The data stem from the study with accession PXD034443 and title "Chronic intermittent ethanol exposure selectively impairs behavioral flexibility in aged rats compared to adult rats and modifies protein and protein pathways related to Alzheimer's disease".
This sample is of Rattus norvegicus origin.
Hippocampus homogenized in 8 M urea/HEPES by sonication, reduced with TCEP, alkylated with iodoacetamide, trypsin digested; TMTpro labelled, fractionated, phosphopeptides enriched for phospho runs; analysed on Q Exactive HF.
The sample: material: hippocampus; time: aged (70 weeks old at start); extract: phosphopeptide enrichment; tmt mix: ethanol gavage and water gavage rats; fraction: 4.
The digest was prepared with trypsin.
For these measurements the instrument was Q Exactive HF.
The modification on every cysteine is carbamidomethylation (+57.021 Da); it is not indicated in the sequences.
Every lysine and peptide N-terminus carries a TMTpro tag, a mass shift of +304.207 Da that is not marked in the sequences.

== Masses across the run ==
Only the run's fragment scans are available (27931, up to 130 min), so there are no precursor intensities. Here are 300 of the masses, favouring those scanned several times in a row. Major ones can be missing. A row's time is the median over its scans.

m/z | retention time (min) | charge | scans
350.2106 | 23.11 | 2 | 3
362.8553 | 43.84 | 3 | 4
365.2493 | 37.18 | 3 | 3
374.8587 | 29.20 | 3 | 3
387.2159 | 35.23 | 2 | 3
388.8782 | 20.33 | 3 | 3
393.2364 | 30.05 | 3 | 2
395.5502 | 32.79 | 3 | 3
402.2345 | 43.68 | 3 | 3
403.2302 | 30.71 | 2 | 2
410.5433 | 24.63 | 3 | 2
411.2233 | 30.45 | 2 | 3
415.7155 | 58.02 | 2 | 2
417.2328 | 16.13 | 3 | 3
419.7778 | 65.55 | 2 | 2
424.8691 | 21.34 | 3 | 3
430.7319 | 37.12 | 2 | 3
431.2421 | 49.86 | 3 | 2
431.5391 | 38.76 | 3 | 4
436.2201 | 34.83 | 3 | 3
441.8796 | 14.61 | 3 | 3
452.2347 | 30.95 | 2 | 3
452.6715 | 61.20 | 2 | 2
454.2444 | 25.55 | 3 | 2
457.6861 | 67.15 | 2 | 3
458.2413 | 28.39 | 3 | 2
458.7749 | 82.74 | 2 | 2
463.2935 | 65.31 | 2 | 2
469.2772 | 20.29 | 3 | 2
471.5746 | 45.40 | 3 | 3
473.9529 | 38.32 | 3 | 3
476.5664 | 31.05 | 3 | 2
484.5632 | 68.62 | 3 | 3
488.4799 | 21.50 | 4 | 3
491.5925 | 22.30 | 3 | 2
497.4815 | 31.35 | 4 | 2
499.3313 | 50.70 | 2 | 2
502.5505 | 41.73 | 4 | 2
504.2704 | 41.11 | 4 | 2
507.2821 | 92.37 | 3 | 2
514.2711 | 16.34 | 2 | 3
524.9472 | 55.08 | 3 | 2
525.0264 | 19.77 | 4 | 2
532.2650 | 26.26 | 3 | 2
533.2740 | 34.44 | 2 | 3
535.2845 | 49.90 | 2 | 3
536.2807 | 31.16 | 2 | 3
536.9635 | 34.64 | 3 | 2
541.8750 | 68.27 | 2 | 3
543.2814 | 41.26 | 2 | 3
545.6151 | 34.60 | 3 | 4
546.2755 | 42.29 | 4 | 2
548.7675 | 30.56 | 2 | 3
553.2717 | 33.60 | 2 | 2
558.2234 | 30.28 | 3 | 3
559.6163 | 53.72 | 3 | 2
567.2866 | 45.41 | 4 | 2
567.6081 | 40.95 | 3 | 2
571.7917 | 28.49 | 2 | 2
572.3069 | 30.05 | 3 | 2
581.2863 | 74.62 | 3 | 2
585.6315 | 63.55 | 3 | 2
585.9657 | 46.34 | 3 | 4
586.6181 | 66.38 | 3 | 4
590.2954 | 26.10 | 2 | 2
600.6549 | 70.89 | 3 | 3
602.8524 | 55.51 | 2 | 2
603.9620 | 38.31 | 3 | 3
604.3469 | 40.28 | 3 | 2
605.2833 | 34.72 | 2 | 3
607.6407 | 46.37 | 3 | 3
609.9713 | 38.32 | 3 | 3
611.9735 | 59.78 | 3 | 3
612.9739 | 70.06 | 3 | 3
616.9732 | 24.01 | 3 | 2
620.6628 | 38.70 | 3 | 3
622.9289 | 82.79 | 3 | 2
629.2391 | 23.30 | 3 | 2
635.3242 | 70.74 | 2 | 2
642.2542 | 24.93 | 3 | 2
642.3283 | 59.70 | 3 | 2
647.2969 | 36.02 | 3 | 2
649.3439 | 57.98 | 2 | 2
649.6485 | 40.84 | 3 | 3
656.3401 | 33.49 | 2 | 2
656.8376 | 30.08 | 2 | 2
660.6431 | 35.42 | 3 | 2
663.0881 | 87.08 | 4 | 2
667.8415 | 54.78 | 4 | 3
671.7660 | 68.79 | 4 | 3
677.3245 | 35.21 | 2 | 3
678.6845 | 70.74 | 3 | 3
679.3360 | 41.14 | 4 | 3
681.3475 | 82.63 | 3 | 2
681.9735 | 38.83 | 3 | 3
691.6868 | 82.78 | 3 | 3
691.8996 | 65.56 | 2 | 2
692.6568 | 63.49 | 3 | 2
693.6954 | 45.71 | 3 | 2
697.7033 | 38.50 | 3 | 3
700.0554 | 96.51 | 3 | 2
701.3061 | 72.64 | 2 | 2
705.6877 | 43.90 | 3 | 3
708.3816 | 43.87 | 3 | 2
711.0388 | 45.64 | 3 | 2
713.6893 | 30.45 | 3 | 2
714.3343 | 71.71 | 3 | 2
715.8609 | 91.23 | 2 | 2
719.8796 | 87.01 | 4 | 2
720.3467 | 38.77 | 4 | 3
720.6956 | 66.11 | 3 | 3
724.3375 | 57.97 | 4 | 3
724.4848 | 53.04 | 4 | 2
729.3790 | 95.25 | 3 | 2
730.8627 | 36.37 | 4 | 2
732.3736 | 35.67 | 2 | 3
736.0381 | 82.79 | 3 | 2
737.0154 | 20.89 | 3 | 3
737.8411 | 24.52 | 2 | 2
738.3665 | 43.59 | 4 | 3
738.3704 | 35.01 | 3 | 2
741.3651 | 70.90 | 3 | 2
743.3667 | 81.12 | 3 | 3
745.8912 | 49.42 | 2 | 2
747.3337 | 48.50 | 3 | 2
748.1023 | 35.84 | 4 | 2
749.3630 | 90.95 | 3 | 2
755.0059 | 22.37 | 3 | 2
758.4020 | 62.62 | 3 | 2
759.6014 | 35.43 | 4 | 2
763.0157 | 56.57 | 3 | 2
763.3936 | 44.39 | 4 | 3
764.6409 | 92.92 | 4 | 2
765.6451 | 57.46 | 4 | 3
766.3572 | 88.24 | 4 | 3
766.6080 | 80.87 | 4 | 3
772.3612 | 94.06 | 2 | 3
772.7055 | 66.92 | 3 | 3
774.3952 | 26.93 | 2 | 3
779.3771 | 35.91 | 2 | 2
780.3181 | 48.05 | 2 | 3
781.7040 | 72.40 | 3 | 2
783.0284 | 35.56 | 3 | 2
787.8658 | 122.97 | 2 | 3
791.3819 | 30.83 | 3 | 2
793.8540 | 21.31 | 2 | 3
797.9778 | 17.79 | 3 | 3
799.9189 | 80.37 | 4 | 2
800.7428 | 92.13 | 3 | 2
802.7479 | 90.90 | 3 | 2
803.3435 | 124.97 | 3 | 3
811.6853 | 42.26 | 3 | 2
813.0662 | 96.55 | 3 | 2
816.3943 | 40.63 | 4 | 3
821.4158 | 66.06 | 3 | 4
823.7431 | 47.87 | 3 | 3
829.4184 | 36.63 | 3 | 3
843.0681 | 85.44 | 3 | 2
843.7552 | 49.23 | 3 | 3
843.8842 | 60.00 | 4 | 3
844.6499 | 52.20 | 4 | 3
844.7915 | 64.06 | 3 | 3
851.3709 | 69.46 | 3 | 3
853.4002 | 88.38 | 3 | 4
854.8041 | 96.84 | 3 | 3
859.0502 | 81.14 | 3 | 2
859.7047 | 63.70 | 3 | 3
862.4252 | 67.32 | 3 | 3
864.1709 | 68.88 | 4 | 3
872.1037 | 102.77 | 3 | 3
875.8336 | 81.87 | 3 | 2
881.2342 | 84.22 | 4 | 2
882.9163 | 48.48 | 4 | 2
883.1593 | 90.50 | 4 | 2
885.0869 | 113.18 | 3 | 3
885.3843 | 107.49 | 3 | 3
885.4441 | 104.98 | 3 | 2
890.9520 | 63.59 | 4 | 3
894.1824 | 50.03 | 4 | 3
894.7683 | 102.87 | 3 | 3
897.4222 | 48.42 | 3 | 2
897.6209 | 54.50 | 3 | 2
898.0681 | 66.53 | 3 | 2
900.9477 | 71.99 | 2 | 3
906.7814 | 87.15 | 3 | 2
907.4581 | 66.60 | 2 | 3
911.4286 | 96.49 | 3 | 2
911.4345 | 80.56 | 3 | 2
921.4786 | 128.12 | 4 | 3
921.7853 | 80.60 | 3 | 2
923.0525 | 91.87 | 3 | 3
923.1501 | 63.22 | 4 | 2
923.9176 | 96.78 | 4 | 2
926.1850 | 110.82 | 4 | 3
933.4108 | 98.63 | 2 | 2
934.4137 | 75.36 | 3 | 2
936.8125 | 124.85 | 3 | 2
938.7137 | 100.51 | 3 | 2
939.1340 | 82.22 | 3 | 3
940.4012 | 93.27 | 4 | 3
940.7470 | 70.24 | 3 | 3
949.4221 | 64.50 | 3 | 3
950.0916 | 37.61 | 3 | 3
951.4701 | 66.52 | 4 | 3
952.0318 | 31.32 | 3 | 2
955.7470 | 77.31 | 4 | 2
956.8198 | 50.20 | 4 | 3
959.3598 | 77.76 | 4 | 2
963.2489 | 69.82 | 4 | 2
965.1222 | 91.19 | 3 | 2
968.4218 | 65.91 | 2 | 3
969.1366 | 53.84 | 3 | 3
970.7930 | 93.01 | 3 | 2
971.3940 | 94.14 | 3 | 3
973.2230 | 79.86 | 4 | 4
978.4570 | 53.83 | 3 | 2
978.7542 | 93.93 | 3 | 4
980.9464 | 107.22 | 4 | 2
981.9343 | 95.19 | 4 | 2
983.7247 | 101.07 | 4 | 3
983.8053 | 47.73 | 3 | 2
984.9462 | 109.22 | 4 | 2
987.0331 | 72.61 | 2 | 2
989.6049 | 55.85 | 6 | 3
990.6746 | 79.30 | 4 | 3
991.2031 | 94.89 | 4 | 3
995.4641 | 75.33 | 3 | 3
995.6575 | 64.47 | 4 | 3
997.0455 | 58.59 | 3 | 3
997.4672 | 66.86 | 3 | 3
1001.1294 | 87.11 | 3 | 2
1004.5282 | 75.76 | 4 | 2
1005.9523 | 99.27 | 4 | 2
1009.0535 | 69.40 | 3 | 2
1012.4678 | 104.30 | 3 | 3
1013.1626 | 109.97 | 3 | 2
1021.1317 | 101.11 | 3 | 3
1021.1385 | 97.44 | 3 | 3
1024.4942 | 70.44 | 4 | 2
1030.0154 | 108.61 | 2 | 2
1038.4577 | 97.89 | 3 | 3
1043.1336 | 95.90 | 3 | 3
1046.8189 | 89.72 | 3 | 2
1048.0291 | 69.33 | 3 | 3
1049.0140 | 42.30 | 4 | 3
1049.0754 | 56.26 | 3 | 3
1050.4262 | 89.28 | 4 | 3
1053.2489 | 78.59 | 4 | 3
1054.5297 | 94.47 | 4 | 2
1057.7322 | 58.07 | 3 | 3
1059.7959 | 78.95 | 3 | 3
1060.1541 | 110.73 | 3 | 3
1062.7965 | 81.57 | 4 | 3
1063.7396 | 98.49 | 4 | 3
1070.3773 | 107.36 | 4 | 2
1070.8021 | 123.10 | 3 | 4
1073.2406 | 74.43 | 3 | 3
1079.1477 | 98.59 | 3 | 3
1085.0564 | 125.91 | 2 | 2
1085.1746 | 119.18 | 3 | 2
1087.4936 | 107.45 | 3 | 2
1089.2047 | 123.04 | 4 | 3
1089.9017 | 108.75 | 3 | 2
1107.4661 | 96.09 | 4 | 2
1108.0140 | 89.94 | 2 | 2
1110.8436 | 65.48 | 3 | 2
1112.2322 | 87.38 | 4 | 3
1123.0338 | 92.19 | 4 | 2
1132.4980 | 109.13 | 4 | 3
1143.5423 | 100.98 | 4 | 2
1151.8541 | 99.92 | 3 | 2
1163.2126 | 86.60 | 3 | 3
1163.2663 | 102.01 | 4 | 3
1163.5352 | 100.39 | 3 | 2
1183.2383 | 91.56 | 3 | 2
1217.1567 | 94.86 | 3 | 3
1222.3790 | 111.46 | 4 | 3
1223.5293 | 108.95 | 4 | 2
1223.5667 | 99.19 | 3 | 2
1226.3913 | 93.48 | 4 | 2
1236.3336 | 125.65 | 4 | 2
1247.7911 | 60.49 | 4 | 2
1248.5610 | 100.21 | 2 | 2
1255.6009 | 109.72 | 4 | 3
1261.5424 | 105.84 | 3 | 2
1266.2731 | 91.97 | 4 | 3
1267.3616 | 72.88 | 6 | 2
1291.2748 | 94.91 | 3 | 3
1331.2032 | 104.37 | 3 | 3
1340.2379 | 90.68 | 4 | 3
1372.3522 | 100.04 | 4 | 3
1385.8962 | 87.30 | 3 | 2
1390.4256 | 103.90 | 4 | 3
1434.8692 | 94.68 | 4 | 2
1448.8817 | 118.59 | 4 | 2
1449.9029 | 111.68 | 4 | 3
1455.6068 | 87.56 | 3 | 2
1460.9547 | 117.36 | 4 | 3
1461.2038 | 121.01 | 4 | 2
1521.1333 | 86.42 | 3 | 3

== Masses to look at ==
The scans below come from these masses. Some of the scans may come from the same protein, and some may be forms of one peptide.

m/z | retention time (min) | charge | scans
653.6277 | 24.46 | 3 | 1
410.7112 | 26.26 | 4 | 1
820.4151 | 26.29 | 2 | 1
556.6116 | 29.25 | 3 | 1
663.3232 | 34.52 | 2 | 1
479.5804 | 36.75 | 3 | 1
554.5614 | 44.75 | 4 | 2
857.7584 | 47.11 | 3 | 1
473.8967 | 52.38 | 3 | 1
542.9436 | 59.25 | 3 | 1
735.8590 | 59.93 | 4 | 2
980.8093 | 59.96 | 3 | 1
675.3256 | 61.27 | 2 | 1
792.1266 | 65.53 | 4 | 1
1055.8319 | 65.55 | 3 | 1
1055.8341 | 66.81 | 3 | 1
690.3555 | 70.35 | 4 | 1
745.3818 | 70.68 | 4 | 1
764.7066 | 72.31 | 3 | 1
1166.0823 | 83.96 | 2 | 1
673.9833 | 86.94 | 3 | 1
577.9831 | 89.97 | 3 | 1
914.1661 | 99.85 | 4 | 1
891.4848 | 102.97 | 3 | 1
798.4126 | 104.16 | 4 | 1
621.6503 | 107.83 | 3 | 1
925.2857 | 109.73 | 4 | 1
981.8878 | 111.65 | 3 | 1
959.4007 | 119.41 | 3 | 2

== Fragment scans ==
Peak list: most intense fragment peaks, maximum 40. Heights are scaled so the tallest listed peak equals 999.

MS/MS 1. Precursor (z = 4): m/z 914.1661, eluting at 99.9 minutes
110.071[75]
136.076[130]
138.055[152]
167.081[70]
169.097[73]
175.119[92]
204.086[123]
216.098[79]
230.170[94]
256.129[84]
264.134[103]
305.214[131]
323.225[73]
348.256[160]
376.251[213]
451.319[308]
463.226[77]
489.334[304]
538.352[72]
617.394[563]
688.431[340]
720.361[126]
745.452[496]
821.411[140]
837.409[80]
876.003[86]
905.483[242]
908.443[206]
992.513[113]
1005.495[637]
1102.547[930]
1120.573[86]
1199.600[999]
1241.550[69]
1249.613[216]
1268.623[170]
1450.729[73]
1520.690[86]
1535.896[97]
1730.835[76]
First choice: AIQAGCSQEEDS[Phospho]VSLQSLS[Phospho]PPPSTGSLSNSR
Confidence: doubtful, 35%
Other contenders: AIQAGCSQEEDSVS[Phospho]LQSLS[Phospho]PPPSTGSLSNSR - doubtful, 30%; AIQAGCSQEEDSVSLQS[Phospho]LS[Phospho]PPPSTGSLSNSR - doubtful, 25%
Same sequence; the site is what is uncertain.
Fragment matches, assuming the first:
- y1, 175.119
- SQ internal, 216.098
- intact tag, 305.214
- a1, 348.256
- b1, 376.251
- y4, 463.226
- b2, 489.334
- b3, 617.394
- b4, 688.431
- y7, 720.361
- b5, 745.452
- y8, 821.411
- b6, 905.483
- y9, 908.443
- b7, 992.513
- y10, 1005.495
- y11, 1102.547
- b8, 1120.573
- y12, 1199.600
- b9, 1249.613
- y13-H3PO4, 1268.623

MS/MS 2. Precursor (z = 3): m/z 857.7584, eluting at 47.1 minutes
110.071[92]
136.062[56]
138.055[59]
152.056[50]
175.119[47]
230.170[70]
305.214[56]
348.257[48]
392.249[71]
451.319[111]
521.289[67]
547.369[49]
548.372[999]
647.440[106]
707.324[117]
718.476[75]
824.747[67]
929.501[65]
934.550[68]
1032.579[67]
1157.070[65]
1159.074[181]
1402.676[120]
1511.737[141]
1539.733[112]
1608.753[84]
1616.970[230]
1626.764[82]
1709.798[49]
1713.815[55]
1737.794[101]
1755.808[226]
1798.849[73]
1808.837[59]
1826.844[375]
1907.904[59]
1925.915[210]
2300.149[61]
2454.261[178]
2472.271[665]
First choice: SEHGTLTS[Phospho]SESHSEAVPK
Confidence: doubtful, 35%
Other contenders: SEHGTLTSS[Phospho]ESHSEAVPK - doubtful, 25%; SEHGTLT[Phospho]SSESHSEAVPK - doubtful, 20%; SEHGTLTSSES[Phospho]HSEAVPK - doubtful, 15%
Same sequence; the site is what is uncertain.
Fragment matches, assuming the first:
- immonium H, 110.071
- intact tag, 305.214
- b1, 392.249
- y1, 451.319
- b2, 521.289
- y2, 548.372
- y3, 647.440
- y4, 718.476
- b6, 929.501
- y6, 934.550
- b11-H3PO4, 1402.676
- b12-H3PO4, 1539.733
- b13-H3PO4, 1626.764
- b14-H3PO4, 1755.808
- b15-H3PO4, 1826.844
- b16-H3PO4, 1925.915

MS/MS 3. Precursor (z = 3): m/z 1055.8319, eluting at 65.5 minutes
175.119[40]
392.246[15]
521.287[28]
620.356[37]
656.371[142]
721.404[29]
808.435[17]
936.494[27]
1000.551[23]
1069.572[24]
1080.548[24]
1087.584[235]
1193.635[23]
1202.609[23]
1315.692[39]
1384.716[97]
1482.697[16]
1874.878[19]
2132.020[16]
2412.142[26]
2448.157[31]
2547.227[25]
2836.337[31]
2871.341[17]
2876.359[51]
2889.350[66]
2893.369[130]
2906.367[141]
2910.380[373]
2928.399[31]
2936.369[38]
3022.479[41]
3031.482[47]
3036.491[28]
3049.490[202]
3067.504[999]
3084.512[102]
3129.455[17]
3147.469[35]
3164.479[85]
First choice: SEVTSQSGLSNSSDS[Phospho]LDSSTRPPSVTR
Confidence: fairly confident, 90%
Fragment matches:
- y1, 175.119
- b1, 392.246
- b2, 521.287
- b3, 620.356
- y6, 656.371
- b4, 721.404
- b5, 808.435
- b6, 936.494
- y9, 1000.551
- y10-H2O, 1069.572
- b8, 1080.548
- y10, 1087.584
- b9, 1193.635
- y11, 1202.609
- y12, 1315.692
- y13-H3PO4, 1384.716
- y13, 1482.697
- y18-H3PO4, 1874.878
- y21-H3PO4, 2132.020
- b21-H3PO4, 2412.142
- y24-H3PO4, 2448.157
- y25-H3PO4, 2547.227
- b26-H3PO4, 2893.369

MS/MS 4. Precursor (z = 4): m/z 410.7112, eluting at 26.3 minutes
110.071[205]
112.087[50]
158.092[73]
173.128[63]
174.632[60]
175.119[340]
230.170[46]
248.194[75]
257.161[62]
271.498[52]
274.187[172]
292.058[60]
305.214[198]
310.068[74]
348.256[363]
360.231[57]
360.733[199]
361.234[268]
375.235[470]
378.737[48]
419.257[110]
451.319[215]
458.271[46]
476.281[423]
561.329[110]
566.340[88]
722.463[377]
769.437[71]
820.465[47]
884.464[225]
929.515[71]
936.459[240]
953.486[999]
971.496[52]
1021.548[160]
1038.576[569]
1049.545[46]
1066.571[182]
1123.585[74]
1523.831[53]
First choice: NGHRDSIT[Phospho]TVR
Confidence: leaning, 70%
Other contenders: NGHRDS[Phospho]ITTVR - doubtful, 25%
Same sequence; the site is what is uncertain.
Fragment matches, assuming the first:
- immonium H, 110.071
- immonium R-NH3, 112.087
- y1-NH3, 158.092
- y1, 175.119
- y2-NH3, 257.161
- y2, 274.187
- intact tag, 305.214
- y3, 375.235
- b1, 419.257
- b2-H2O, 458.271
- b2, 476.281
- b4, 769.437
- b5, 884.464
- y8-H3PO4, 929.515
- b6-H2O, 953.486
- b6, 971.496
- b7-H2O, 1066.571

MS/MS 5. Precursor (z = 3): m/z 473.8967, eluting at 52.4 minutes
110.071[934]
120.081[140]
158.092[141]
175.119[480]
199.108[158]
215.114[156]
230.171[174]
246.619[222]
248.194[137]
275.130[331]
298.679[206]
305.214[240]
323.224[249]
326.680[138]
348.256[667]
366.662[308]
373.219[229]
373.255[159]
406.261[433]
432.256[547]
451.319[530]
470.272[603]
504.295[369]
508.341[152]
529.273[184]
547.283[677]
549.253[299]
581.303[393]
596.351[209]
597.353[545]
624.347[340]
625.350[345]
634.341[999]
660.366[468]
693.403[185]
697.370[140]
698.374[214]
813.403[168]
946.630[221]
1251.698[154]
First choice: TNAS[Phospho]ISETGR
Confidence: tentative, 45%
Fragment matches:
- y1-NH3, 158.092
- y1, 175.119
- y2-NH3, 215.114
- y5++, 275.130
- intact tag, 305.214
- b1, 406.261
- y5, 549.253
- b4-H3PO4, 660.366

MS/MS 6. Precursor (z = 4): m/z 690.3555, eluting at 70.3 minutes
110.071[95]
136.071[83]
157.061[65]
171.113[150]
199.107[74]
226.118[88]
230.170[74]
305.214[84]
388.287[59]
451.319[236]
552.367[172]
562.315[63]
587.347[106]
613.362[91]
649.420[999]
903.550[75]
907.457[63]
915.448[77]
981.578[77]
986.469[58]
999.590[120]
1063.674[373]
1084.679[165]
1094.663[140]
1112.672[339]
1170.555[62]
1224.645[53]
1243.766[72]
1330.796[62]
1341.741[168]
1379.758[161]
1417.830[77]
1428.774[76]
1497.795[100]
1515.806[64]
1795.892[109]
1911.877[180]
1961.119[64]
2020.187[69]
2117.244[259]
First choice: no peptide assigned

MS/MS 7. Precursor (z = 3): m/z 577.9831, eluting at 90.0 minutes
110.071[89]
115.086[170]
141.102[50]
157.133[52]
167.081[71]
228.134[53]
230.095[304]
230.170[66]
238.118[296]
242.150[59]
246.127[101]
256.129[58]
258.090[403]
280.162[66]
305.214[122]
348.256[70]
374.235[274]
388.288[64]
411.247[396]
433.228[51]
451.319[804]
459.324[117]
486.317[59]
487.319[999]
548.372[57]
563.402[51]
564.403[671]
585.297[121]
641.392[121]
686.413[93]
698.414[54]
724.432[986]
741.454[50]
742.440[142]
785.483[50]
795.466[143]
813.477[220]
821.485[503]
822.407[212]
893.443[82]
First choice: S[Phospho]LPGTAPCLK
Confidence: confident, 99%
Fragment matches:
- PC-CO internal, 230.095
- PGT-H2O internal, 238.118
- PGT internal, 256.129
- PC internal, 258.090
- intact tag, 305.214
- y4++, 411.247
- y1, 451.319
- b2-H3PO4, 487.319
- y2, 564.403
- b2, 585.297
- b4-H3PO4, 641.392
- y3, 724.432
- b5-H3PO4, 742.440
- b6-H3PO4, 813.477
- y4, 821.485
- b5-H2O, 822.407
- b6-H2O, 893.443

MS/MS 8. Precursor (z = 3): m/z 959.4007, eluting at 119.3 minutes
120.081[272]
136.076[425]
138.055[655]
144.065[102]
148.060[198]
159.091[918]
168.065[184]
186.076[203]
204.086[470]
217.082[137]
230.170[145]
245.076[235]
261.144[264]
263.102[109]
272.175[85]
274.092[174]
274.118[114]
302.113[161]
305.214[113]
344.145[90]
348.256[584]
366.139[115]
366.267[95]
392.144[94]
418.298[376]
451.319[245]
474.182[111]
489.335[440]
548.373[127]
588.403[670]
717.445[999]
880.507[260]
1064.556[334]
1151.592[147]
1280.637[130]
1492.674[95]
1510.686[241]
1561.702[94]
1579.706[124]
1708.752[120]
First choice: IAVEYS[Phospho]DSEDDSEFDEVDWLE
Confidence: leaning, 80%
Other contenders: IAVEYSDS[Phospho]EDDSEFDEVDWLE - doubtful, 20%
Same sequence; the site is what is uncertain.
Fragment matches, assuming the first:
- immonium F, 120.081
- immonium Y, 136.076
- y1, 148.060
- immonium W, 159.091
- SE internal, 217.082
- ED internal, 245.076
- y2, 261.144
- FD internal, 263.102
- DW-CO internal, 274.118
- DW internal, 302.113
- intact tag, 305.214
- DEV internal, 344.145
- EFD internal, 392.144
- b1, 418.298
- b2, 489.335
- b3, 588.403
- b4, 717.445
- b5, 880.507
- b7-H3PO4, 1064.556
- b8-H3PO4, 1151.592
- b9-H3PO4, 1280.637
- b11-H3PO4, 1510.686

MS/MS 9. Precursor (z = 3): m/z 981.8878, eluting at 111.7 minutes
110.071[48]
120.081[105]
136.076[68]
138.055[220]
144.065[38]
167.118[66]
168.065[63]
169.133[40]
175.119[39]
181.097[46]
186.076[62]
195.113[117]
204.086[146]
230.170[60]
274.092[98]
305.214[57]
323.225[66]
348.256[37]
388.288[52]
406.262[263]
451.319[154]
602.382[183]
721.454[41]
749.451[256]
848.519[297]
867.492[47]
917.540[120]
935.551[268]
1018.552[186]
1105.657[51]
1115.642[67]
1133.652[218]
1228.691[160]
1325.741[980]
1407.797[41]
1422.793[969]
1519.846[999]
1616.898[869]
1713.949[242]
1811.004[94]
First choice: TPVFVSPTPPPPPPPLPSALSTSSLR
Confidence: confident, 99%
Fragment matches:
- immonium F, 120.081
- PP-CO internal, 167.118
- y1, 175.119
- PP internal, 195.113
- intact tag, 305.214
- b1, 406.262
- b3, 602.382
- a4, 721.454
- b4, 749.451
- b5, 848.519
- b6-H2O, 917.540
- b6, 935.551
- y10, 1018.552
- a8, 1105.657
- b8-H2O, 1115.642
- b8, 1133.652
- y12, 1228.691
- y13, 1325.741
- y14, 1422.793
- y15, 1519.846
- y16, 1616.898
- y17, 1713.949
- y18, 1811.004

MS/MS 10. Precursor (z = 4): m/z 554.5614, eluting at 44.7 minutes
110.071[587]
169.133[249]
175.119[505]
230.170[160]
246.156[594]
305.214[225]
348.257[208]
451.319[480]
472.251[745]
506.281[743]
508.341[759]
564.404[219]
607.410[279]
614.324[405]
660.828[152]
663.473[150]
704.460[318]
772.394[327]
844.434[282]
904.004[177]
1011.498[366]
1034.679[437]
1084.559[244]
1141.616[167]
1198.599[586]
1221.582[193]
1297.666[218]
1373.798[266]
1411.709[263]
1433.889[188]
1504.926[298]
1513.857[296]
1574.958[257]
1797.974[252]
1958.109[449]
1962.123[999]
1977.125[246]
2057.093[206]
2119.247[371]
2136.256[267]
First choice: KRAS[Phospho]LQASAAAPEAR
Confidence: fairly confident, 95%
Fragment matches:
- y1, 175.119
- y2, 246.156
- intact tag, 305.214
- y4, 472.251
- y6, 614.324
- y8, 772.394
- b10-H3PO4, 1574.958

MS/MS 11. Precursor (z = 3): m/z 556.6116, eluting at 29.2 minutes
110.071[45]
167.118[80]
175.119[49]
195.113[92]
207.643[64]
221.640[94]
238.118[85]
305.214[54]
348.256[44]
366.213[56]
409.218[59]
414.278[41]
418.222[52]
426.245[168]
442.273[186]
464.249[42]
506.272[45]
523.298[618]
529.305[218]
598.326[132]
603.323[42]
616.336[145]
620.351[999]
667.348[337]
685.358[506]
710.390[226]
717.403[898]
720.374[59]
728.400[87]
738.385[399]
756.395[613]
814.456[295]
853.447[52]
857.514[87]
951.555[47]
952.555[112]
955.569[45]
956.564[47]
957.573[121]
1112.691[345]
First choice: HSSS[Phospho]APPPPPPGR
Confidence: fairly confident, 95%
Fragment matches:
- immonium H, 110.071
- PP-CO internal, 167.118
- y1, 175.119
- PP internal, 195.113
- b1++, 221.640
- intact tag, 305.214
- y4-NH3, 409.218
- a1, 414.278
- y4, 426.245
- b1, 442.273
- y5-NH3, 506.272
- y5, 523.298
- b2, 529.305
- b3-H2O, 598.326
- y6-NH3, 603.323
- b3, 616.336
- y6, 620.351
- b4-H3PO4, 685.358
- y7, 717.403
- b5-H3PO4, 756.395
- y8, 814.456
- b6-H3PO4, 853.447

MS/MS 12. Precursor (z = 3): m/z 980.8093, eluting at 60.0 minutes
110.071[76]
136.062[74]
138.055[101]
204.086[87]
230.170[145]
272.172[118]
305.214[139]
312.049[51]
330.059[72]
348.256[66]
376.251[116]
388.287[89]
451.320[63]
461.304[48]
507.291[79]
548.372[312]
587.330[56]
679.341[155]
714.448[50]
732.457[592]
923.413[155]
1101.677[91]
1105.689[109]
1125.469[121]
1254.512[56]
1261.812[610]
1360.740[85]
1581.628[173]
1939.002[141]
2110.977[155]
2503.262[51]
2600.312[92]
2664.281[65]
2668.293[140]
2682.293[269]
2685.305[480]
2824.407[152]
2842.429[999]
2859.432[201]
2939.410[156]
First choice: AMGDEDSDESGGGS[Phospho]PKPSPK
Confidence: fairly confident, 90%
Other contenders: AMGDEDSDES[Phospho]GGGSPKPSPK - doubtful, 5%
Same sequence; the site is what is uncertain.
Fragment matches, assuming the first:
- intact tag, 305.214
- a1, 348.256
- b1, 376.251
- y1, 451.320
- b2, 507.291
- y2, 548.372
- b4, 679.341
- y4-H2O, 714.448
- y4, 732.457
- b6, 923.413
- b8, 1125.469
- b9, 1254.512
- y6, 1261.812
- b14-H3PO4, 1581.628
- b16-H3PO4, 2110.977

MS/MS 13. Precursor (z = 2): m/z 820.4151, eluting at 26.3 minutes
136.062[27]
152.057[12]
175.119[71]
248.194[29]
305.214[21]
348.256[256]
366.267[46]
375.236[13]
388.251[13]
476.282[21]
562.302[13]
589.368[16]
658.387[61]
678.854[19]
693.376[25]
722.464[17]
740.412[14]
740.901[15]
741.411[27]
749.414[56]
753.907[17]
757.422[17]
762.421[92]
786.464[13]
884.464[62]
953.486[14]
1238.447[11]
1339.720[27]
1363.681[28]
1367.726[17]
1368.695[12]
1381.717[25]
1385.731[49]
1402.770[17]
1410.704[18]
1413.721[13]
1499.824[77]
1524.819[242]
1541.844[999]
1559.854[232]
First choice: NGHRDS[Phospho]ITTVR
Confidence: fairly confident, 90%
Fragment matches:
- y1, 175.119
- intact tag, 305.214
- y3, 375.236
- b2, 476.282
- y10-H3PO4++, 562.302
- y5, 589.368
- y6-H3PO4, 658.387
- b5, 884.464
- b6-H3PO4, 953.486
- b10-H3PO4, 1367.726

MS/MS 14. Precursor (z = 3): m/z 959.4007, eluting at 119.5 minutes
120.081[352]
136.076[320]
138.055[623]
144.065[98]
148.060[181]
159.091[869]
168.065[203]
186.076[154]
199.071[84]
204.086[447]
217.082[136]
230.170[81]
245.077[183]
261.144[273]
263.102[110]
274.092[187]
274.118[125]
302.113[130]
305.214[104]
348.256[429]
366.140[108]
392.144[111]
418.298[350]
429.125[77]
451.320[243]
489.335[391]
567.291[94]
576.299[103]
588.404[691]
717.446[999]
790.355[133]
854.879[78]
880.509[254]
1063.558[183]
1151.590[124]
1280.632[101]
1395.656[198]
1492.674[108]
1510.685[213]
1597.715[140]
First choice: IAVEYS[Phospho]DSEDDSEFDEVDWLE
Confidence: leaning, 70%
Other contenders: IAVEYSDS[Phospho]EDDSEFDEVDWLE - doubtful, 25%
Same sequence; the site is what is uncertain.
Fragment matches, assuming the first:
- immonium F, 120.081
- immonium Y, 136.076
- y1, 148.060
- immonium W, 159.091
- SE-H2O internal, 199.071
- SE internal, 217.082
- ED internal, 245.077
- y2, 261.144
- FD internal, 263.102
- DW-CO internal, 274.118
- DW internal, 302.113
- intact tag, 305.214
- EFD internal, 392.144
- b1, 418.298
- b2, 489.335
- b3, 588.404
- b4, 717.446
- y6, 790.355
- b5, 880.509
- b8-H3PO4, 1151.590
- b9-H3PO4, 1280.632
- b10-H3PO4, 1395.656
- b11-H3PO4, 1510.685
- b12-H3PO4, 1597.715

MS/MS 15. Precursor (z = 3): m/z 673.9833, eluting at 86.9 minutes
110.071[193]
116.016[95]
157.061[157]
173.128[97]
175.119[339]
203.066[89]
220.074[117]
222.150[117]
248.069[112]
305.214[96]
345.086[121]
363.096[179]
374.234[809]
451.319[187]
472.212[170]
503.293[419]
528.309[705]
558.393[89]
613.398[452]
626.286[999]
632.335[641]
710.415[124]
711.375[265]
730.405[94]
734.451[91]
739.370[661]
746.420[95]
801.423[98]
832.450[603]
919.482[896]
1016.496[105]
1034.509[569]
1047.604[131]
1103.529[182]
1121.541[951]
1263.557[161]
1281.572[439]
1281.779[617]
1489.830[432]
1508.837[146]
First choice: S[Phospho]PGLCSDSSLEQSLR
Confidence: confident, 99%
Fragment matches:
- y1, 175.119
- SD internal, 203.066
- CS-CO internal, 220.074
- CS internal, 248.069
- intact tag, 305.214
- CSD-H2O internal, 345.086
- CSD internal, 363.096
- b1, 472.212
- y4, 503.293
- b3-H3PO4, 528.309
- b3, 626.286
- y5, 632.335
- a4, 711.375
- b4, 739.370
- b5-H3PO4, 801.423
- y7, 832.450
- y8, 919.482
- y9-H2O, 1016.496
- y9, 1034.509
- y10-H2O, 1103.529
- y10, 1121.541
- y11-H2O, 1263.557
- y11, 1281.572

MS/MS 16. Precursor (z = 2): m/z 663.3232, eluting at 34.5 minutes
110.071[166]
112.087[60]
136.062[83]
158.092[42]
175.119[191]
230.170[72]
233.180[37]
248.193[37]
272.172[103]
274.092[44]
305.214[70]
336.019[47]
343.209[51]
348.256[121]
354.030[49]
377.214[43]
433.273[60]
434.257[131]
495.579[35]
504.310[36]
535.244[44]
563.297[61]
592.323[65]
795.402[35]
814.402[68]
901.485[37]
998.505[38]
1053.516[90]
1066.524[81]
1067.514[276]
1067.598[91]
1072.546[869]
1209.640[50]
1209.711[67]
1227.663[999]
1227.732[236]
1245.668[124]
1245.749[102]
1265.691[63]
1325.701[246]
First choice: QATYT[Phospho]TTR
Confidence: doubtful, 35%
Other contenders: QAT[Phospho]YTTTR - doubtful, 25%
Same sequence; the site is what is uncertain.
Fragment matches, assuming the first:
- immonium R-NH3, 112.087
- y1-NH3, 158.092
- y1, 175.119
- intact tag, 305.214
- y3, 377.214
- b1, 433.273
- b2, 504.310
- y7-H3PO4, 795.402

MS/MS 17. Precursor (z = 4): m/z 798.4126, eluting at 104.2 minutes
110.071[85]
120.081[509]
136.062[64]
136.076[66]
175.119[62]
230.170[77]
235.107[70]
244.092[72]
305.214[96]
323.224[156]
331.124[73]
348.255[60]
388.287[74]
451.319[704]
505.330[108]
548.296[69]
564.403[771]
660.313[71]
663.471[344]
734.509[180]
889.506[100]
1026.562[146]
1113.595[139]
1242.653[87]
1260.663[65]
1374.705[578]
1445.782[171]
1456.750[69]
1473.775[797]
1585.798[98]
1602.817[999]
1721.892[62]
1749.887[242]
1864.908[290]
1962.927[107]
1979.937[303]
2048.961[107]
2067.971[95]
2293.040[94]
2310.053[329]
First choice: SIVNNGHSFNVEFDDSQDFAVLK
Confidence: confident, 99%
Fragment matches:
- immonium H, 110.071
- immonium F, 120.081
- SF internal, 235.107
- QD internal, 244.092
- intact tag, 305.214
- DSQ internal, 331.124
- y1, 451.319
- b2, 505.330
- b8-H2O++, 548.296
- y2, 564.403
- y3, 663.471
- y4, 734.509
- b6, 889.506
- b7, 1026.562
- b8, 1113.595
- b9-H2O, 1242.653
- b9, 1260.663
- b10, 1374.705
- a11, 1445.782
- b11-NH3, 1456.750
- b11, 1473.775
- b12-NH3, 1585.798
- b12, 1602.817
- a13, 1721.892
- b13, 1749.887
- b14, 1864.908
- b15-NH3, 1962.927
- b15, 1979.937
- b16-H2O, 2048.961
- b18-NH3, 2293.040
- b18, 2310.053

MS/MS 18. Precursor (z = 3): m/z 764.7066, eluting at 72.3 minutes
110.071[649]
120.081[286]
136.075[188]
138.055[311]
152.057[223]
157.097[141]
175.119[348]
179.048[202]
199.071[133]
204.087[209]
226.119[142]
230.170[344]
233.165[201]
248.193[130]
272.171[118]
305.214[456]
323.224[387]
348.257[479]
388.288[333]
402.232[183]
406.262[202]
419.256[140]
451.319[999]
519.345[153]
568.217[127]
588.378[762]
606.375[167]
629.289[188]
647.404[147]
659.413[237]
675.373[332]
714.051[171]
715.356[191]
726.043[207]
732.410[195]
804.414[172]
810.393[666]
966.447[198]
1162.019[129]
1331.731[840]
First choice: NFEDSS[Phospho]PETLEAHK
Confidence: tentative, 55%
Other contenders: NFEDS[Phospho]SPETLEAHK - doubtful, 25%; NFEDSSPET[Phospho]LEAHK - doubtful, 5%
Same sequence; the site is what is uncertain.
Fragment matches, assuming the first:
- immonium H, 110.071
- immonium F, 120.081
- intact tag, 305.214
- b1, 419.256
- y1, 451.319
- y2, 588.378
- y3, 659.413
- b4, 810.393
- b6-H3PO4, 966.447

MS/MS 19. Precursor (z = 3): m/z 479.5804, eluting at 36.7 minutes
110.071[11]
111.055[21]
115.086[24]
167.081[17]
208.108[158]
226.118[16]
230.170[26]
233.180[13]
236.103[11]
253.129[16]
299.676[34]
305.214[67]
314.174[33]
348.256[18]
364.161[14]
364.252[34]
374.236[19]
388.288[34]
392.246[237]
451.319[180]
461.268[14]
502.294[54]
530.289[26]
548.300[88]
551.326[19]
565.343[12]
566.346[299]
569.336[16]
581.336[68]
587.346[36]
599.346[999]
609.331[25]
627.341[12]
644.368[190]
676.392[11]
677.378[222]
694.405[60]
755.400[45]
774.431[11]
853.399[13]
First choice: SSS[Phospho]PQDK
Confidence: tentative, 55%
Other contenders: SS[Phospho]SPQDK - tentative, 40%
Same sequence; the site is what is uncertain.
Fragment matches, assuming the first:
- intact tag, 305.214
- a1, 364.252
- b1, 392.246
- y1, 451.319
- b2-H2O, 461.268
- b3-H3PO4, 548.300
- y2, 566.346
- y3-H2O, 676.392
- y3-NH3, 677.378
- y3, 694.405
- y4-NH3, 774.431

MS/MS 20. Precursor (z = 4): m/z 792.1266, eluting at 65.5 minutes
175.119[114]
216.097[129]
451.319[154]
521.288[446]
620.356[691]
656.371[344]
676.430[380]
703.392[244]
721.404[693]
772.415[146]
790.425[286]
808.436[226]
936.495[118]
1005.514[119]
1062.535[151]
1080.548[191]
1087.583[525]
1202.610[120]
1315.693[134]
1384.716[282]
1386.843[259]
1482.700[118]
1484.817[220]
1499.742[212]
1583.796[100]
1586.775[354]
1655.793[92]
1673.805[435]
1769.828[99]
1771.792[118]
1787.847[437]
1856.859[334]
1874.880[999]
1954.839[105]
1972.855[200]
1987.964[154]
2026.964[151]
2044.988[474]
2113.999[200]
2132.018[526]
Same neutral mass as scan 3, in a different charge state and at about the same time. Shared peaks include that scan's b6, b8, y1, y6, y10, y11, y12 and y13.
First choice: SEVTSQSGLSNSSDS[Phospho]LDSSTRPPSVTR
Confidence: fairly confident, 95%
Fragment matches:
- y1, 175.119
- SQ internal, 216.097
- b2, 521.288
- b3, 620.356
- y6, 656.371
- b4-H2O, 703.392
- b4, 721.404
- b5-H2O, 790.425
- b5, 808.436
- b6, 936.495
- b7-H2O, 1005.514
- b8-H2O, 1062.535
- b8, 1080.548
- y10, 1087.583
- y11, 1202.610
- y12, 1315.693
- y13-H3PO4, 1384.716
- y13, 1482.700
- y14-H3PO4, 1499.742
- y15-H3PO4, 1586.775
- y16-H3PO4, 1673.805
- y16, 1771.792
- y17-H3PO4, 1787.847
- y18-H3PO4, 1874.880
- y18-H2O, 1954.839
- y18, 1972.855
- y19-H3PO4, 1987.964
- y20-H3PO4, 2044.988
- y21-H3PO4, 2132.018

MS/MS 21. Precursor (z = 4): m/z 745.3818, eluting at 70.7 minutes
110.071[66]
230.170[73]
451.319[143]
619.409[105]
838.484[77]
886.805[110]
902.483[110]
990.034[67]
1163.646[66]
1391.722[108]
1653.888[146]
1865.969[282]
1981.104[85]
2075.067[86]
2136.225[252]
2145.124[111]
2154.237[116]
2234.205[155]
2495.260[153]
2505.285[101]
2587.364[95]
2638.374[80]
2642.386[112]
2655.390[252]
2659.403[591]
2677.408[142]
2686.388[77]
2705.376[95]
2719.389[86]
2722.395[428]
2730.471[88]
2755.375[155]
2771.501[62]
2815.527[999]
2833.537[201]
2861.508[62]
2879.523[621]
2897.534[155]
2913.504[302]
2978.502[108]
First choice: M[Oxidation]QRPS[Phospho]LPDLSRPNTTSGTGMK
Confidence: fairly confident, 85%
Fragment matches:
- y1, 451.319
- b5-H3PO4, 902.483
- y16++, 990.034
- y13, 1653.888
- y15, 1865.969
- y18-H3PO4, 2145.124
- precursor, 2978.502

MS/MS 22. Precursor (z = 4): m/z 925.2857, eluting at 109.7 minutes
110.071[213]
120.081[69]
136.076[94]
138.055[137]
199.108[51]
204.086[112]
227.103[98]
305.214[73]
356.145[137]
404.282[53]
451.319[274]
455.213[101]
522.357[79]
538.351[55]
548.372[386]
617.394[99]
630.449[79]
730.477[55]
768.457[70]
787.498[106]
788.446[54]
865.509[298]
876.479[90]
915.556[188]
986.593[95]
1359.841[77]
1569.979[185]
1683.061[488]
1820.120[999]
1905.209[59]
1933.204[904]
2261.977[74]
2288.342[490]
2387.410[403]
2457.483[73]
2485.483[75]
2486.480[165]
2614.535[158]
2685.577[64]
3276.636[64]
First choice: VILPPRPGPQPLIHIPEEVVQAGAGLS[Phospho]PK
Confidence: confident, 99%
Fragment matches:
- immonium H, 110.071
- PE-CO internal, 199.108
- PE internal, 227.103
- intact tag, 305.214
- PEE internal, 356.145
- b1, 404.282
- y1, 451.319
- PEEV internal, 455.213
- y2, 548.372
- y3-H3PO4, 617.394
- b3, 630.449
- y4-H3PO4, 730.477
- y5-H3PO4, 787.498
- y7-H3PO4, 915.556
- y8-H3PO4, 986.593
- b10, 1359.841
- b12, 1569.979
- b13, 1683.061
- b14, 1820.120
- a15, 1905.209
- b15, 1933.204
- b18, 2288.342
- b19, 2387.410
- b20, 2486.480
- b21, 2614.535
- b22, 2685.577

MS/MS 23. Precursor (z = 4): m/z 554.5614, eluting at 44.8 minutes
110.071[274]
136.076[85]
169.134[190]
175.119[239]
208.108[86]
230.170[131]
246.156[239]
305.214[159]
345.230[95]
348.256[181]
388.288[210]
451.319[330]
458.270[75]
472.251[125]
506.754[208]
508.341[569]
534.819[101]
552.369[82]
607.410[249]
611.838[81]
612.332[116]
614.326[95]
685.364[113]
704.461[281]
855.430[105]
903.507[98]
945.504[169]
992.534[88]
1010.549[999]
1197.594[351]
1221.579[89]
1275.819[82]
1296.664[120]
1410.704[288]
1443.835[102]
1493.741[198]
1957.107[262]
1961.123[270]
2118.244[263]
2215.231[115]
First choice: KRAS[Phospho]LQASAAAPEAR
Confidence: tentative, 45%
Other contenders: KRASLQAS[Phospho]AAAPEAR - tentative, 45%
Same sequence; the site is what is uncertain.
Fragment matches, assuming the first:
- y1, 175.119
- y2, 246.156
- intact tag, 305.214
- b6+++, 458.270
- y4, 472.251
- y6, 614.326
- y7, 685.364
- b7, 1443.835
- precursor, 2215.231

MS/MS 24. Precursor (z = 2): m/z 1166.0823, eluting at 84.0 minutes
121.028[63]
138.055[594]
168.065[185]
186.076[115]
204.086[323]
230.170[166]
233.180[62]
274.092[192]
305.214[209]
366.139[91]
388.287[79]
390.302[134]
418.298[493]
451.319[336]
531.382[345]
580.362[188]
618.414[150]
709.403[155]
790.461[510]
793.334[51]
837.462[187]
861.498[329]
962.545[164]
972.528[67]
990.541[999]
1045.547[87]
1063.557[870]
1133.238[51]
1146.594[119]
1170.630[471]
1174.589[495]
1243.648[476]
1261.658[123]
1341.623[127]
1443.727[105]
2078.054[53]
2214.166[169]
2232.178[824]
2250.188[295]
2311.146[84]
First choice: LISGDAEPT[Phospho]PEQEEK
Confidence: confident, 99%
Fragment matches:
- intact tag, 305.214
- a1, 390.302
- b1, 418.298
- y1, 451.319
- b2, 531.382
- y2, 580.362
- b3, 618.414
- y3, 709.403
- b5, 790.461
- y4, 837.462
- b6, 861.498
- a7, 962.545
- b7-H2O, 972.528
- b7, 990.541
- y6-H2O, 1045.547
- y6, 1063.557
- y7-H3PO4, 1146.594
- b9-H3PO4, 1170.630
- y8-H3PO4, 1243.648
- y8, 1341.623
- y10-H3PO4, 1443.727

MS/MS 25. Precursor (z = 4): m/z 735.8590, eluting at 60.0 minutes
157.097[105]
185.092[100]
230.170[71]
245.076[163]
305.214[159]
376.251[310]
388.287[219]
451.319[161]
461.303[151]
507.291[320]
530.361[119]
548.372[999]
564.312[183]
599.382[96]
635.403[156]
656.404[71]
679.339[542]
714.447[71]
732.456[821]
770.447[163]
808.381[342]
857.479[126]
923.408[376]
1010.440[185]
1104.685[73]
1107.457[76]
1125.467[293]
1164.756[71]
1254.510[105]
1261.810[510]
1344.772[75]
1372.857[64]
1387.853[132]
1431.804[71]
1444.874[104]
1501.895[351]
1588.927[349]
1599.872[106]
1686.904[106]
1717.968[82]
The same neutral mass as scan 12, in a different charge state and at about the same time. The peaks in common include scan 12's b4, b6, b8, b9, y1, y2, y4 and y6.
First choice: AMGDEDSDESGGGS[Phospho]PKPSPK
Confidence: confident, 98%
Fragment matches:
- PS-CO internal, 157.097
- PS internal, 185.092
- DE internal, 245.076
- intact tag, 305.214
- b1, 376.251
- y1, 451.319
- b2, 507.291
- y2-H2O, 530.361
- y2, 548.372
- b3, 564.312
- y3, 635.403
- b4, 679.339
- y4-H2O, 714.447
- y4, 732.456
- b5, 808.381
- b6, 923.408
- b7, 1010.440
- b8-H2O, 1107.457
- b8, 1125.467
- y5, 1164.756
- b9, 1254.510
- y6, 1261.810
- y8-H3PO4, 1387.853
- y9-H3PO4, 1444.874
- y10-H3PO4, 1501.895
- y11-H3PO4, 1588.927
- y10, 1599.872
- y11, 1686.904
- y12-H3PO4, 1717.968

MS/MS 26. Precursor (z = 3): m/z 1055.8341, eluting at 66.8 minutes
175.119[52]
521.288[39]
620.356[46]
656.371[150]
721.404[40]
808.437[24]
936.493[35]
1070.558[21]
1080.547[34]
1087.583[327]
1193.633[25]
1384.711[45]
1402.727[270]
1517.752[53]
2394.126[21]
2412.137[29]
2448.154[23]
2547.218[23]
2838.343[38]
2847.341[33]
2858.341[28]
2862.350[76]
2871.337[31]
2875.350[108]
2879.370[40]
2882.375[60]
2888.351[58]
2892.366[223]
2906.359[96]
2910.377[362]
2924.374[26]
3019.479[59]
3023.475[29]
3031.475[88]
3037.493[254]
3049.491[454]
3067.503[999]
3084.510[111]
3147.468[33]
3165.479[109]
First choice: SEVTSQSGLS[Phospho]NSSDSLDSSTRPPSVTR
Confidence: doubtful, 35%
Other contenders: SEVTSQSGLSNSS[Phospho]DSLDSSTRPPSVTR - doubtful, 30%; SEVTSQSGLSNS[Phospho]SDSLDSSTRPPSVTR - doubtful, 25%
Same sequence; the site is what is uncertain.
Fragment matches, assuming the first:
- y1, 175.119
- b2, 521.288
- b3, 620.356
- y6, 656.371
- b4, 721.404
- b5, 808.437
- b6, 936.493
- y10-NH3, 1070.558
- b8, 1080.547
- y10, 1087.583
- b9, 1193.633
- y13-H2O, 1384.711
- y13, 1402.727
- y14, 1517.752
- b21-H3PO4, 2412.137
- y24-H3PO4, 2448.154
- y25-H3PO4, 2547.218
- precursor, 3165.479

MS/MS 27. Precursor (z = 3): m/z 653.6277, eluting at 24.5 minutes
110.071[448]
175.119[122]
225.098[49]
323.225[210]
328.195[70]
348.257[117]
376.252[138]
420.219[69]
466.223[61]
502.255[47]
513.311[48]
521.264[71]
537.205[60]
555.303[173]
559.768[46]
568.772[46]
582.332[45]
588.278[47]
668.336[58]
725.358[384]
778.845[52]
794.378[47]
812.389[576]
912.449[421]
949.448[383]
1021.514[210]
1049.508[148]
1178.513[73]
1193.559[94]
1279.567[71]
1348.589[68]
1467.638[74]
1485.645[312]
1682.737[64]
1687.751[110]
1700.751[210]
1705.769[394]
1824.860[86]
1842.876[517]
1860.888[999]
First choice: AHS[Phospho]TGGDHSGFTSGTR
Confidence: fairly confident, 95%
Fragment matches:
- immonium H, 110.071
- y1, 175.119
- HS internal, 225.098
- a1, 348.257
- b1, 376.252
- y4, 420.219
- y9-H2O++, 466.223
- b2, 513.311
- y5, 521.264
- b9-H3PO4++, 568.772
- b3-H3PO4, 582.332
- y6, 668.336
- y7, 725.358
- y8-H2O, 794.378
- y8, 812.389
- b7-H3PO4, 912.449
- y9, 949.448
- b8-H3PO4, 1049.508
- y12, 1178.513
- b10-H3PO4, 1193.559
- y13, 1279.567
- y14-H3PO4, 1348.589
- y15-H3PO4, 1485.645

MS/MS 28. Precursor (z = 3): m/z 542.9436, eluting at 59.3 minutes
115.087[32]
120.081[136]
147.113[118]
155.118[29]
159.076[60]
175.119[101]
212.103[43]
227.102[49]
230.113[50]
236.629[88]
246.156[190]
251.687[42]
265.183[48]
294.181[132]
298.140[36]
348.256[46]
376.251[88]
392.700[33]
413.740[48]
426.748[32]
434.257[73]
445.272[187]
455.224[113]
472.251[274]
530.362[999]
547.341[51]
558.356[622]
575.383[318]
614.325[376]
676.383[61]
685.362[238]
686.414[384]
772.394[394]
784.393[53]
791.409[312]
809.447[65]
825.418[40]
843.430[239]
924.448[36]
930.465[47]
Against scan 10, the neutral mass is about 588.41 Da lighter. Recurring here: that scan's y1, y2, y4, y6 and y8.
First choice: AS[Phospho]LQASAAAPEAR
Confidence: confident, 99%
Fragment matches:
- AS internal, 159.076
- y1, 175.119
- ASA-H2O internal, 212.103
- PE internal, 227.102
- ASA internal, 230.113
- y4++, 236.629
- y2, 246.156
- APE internal, 298.140
- a1, 348.256
- b1, 376.251
- b2-H3PO4, 445.272
- y4-NH3, 455.224
- y4, 472.251
- b3-H3PO4, 558.356
- y6, 614.325
- y7, 685.362
- b4-H3PO4, 686.414
- y8, 772.394
- b4, 784.393
- y9-H2O, 825.418
- y9, 843.430
- b6-H2O, 924.448

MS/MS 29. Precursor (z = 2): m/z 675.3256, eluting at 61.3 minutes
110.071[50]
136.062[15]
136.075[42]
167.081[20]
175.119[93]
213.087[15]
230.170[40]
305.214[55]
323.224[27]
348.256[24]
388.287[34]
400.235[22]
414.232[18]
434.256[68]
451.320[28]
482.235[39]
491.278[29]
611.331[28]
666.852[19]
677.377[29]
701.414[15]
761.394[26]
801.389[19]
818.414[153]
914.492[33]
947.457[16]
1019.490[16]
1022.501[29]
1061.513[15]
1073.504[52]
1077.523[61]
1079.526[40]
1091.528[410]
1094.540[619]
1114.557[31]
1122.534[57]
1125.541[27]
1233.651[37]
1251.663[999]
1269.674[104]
First choice: EGPLS[Phospho]GSYR
Confidence: fairly confident, 90%
Fragment matches:
- immonium Y, 136.075
- y1, 175.119
- intact tag, 305.214
- b1, 434.256
- y4, 482.235
- b2, 491.278
- b4, 701.414
- y7-H3PO4, 761.394
- y8-H3PO4, 818.414
- b7-H3PO4, 914.492

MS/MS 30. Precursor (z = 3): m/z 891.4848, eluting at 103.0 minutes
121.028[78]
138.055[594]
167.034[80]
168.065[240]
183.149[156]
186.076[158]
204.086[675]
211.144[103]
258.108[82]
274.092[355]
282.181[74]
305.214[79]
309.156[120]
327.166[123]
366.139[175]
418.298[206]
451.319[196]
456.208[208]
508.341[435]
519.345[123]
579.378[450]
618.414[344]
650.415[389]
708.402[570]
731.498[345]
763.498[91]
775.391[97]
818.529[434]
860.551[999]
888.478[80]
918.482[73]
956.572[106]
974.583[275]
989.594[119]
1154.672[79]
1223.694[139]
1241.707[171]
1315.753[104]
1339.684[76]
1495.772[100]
First choice: TLVLSSS[Phospho]PTSPTQEPLAAGK
Confidence: leaning, 70%
Other contenders: TLVLSS[Phospho]SPTSPTQEPLAAGK - doubtful, 20%; TLVLSSSPTS[Phospho]PTQEPLAAGK - doubtful, 5%
Same sequence; the site is what is uncertain.
Fragment matches, assuming the first:
- PL-CO internal, 183.149
- PL internal, 211.144
- QE internal, 258.108
- PLA internal, 282.181
- intact tag, 305.214
- PTQ-H2O internal, 309.156
- PTQ internal, 327.166
- y1, 451.319
- PTQE internal, 456.208
- y2, 508.341
- b2, 519.345
- y3, 579.378
- b3, 618.414
- y4, 650.415
- b4, 731.498
- y5, 763.498
- b5, 818.529
- y6, 860.551
- b7-H3PO4, 974.583
- y7, 989.594
- y10, 1315.753
- b10-H2O, 1339.684

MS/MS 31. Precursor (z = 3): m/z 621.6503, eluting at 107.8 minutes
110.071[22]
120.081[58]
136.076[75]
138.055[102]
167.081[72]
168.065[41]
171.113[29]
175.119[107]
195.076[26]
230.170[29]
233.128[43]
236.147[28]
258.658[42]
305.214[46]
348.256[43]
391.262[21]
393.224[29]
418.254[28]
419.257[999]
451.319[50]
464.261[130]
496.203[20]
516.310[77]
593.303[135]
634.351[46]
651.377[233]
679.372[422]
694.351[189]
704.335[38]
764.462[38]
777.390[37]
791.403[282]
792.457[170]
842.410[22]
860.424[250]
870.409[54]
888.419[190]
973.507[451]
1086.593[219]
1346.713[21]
First choice: NPYLLS[Phospho]PTEAFAR
Confidence: confident, 99%
Fragment matches:
- immonium F, 120.081
- immonium Y, 136.076
- y1, 175.119
- intact tag, 305.214
- a1, 391.262
- y3, 393.224
- b1, 419.257
- y4, 464.261
- b2, 516.310
- y5, 593.303
- a3, 651.377
- b3, 679.372
- y6, 694.351
- a4, 764.462
- y7, 791.403
- b4, 792.457
- y8-H3PO4, 860.424
- y9-H3PO4, 973.507
- y10-H3PO4, 1086.593
- y12-H3PO4, 1346.713

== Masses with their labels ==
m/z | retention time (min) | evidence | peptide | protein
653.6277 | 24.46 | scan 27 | AHS[Phospho]TGGDHSGFTSGTR | Zfp318
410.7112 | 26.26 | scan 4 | NGHRDSIT[Phospho]TVR (site uncertain) | Wipf2
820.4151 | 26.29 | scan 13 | NGHRDS[Phospho]ITTVR | Wipf2
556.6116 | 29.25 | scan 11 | HSSS[Phospho]APPPPPPGR | Wipf2
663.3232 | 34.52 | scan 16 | QATYT[Phospho]TTR (only a guess) | Slc25a11, if the peptide is right
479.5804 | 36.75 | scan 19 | SSS[Phospho]PQDK (site uncertain) | Mycbp2
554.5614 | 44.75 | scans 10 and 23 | KRAS[Phospho]LQASAAAPEAR | Ampd2
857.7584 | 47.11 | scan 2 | SEHGTLTS[Phospho]SESHSEAVPK (site uncertain) | Dlgap4
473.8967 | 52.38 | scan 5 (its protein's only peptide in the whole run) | TNAS[Phospho]ISETGR (only a guess) | Zfp280c, if the peptide is right (rests on one peptide)
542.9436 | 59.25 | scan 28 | AS[Phospho]LQASAAAPEAR | Ampd2
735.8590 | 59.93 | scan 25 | AMGDEDSDESGGGS[Phospho]PKPSPK | Dlgap4
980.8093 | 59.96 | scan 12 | AMGDEDSDESGGGS[Phospho]PKPSPK (site uncertain) | Dlgap4
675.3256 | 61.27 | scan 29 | EGPLS[Phospho]GSYR | Ca2
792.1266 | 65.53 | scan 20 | SEVTSQSGLSNSSDS[Phospho]LDSSTRPPSVTR | Dlgap4
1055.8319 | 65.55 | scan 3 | SEVTSQSGLSNSSDS[Phospho]LDSSTRPPSVTR | Dlgap4
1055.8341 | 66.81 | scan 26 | SEVTSQSGLS[Phospho]NSSDSLDSSTRPPSVTR (site uncertain) | Dlgap4
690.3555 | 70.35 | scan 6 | no label | -
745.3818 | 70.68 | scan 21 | M[Oxidation]QRPS[Phospho]LPDLSRPNTTSGTGMK | Wipf2
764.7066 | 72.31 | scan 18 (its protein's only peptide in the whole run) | NFEDSS[Phospho]PETLEAHK (site uncertain) | Ipo11 (rests on one peptide)
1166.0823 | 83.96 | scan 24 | LISGDAEPT[Phospho]PEQEEK | Mycbp2
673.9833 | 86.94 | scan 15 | S[Phospho]PGLCSDSSLEQSLR | Zfp318
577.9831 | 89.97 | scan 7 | S[Phospho]LPGTAPCLK | Ampd2
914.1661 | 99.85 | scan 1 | AIQAGCSQEEDS[Phospho]VSLQSLS[Phospho]PPPSTGSLSNSR (site uncertain) | Dlgap4
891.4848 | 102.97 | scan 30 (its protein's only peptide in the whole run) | TLVLSSS[Phospho]PTSPTQEPLAAGK (site uncertain) | Rab3ip (rests on one peptide)
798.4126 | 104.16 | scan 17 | SIVNNGHSFNVEFDDSQDFAVLK | Ca2
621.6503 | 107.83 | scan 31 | NPYLLS[Phospho]PTEAFAR | Dlgap4
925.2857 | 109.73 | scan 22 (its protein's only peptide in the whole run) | VILPPRPGPQPLIHIPEEVVQAGAGLS[Phospho]PK | Plppr3 (rests on one peptide)
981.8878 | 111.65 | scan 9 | TPVFVSPTPPPPPPPLPSALSTSSLR | Wasf1
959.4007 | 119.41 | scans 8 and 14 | IAVEYS[Phospho]DSEDDSEFDEVDWLE (site uncertain) | Wasf1

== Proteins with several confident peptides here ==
- Scans 1, 2, 3, 12, 20, 25, 26 and 31: 5 peptides of Disks large-associated protein 4 (Dlgap4, P97839). These scans cover residues 30-42, 371-390, 516-546, 597-623 and 644-661 of its 992 residues.
- Scans 4, 11, 13 and 21: 3 peptides of WAS/WASL interacting protein family, member 2 (Wipf2, D3ZUD3). These scans cover residues 151-184 and 380-390 of its 440 residues.
- Scans 7, 10, 23 and 28: 3 peptides of AMP deaminase 2 (Ampd2, Q02356). These scans cover residues 18-32 and 45-54 of its 824 residues.
- Scans 8, 9 and 14: 2 peptides of Actin-binding protein WASF1 (Wasf1, Q5BJU7). These scans cover residues 316-341 and 539-559 of its 559 residues.
- Scans 15 and 27: 2 peptides of Zinc finger protein 318 (Zfp318, F1M0H0). These scans cover residues 342-356 and 491-506 of its 2395 residues.
- Scans 17 and 29: 2 peptides of Carbonic anhydrase 2 (Ca2, P27139). These scans cover residues 58-89 of its 260 residues.
- Scans 19 and 24: 2 peptides of RCR-type E3 ubiquitin transferase (Mycbp2, A0A8I6A2N3). These scans cover residues 3033-3039 and 4103-4117 of its 4865 residues.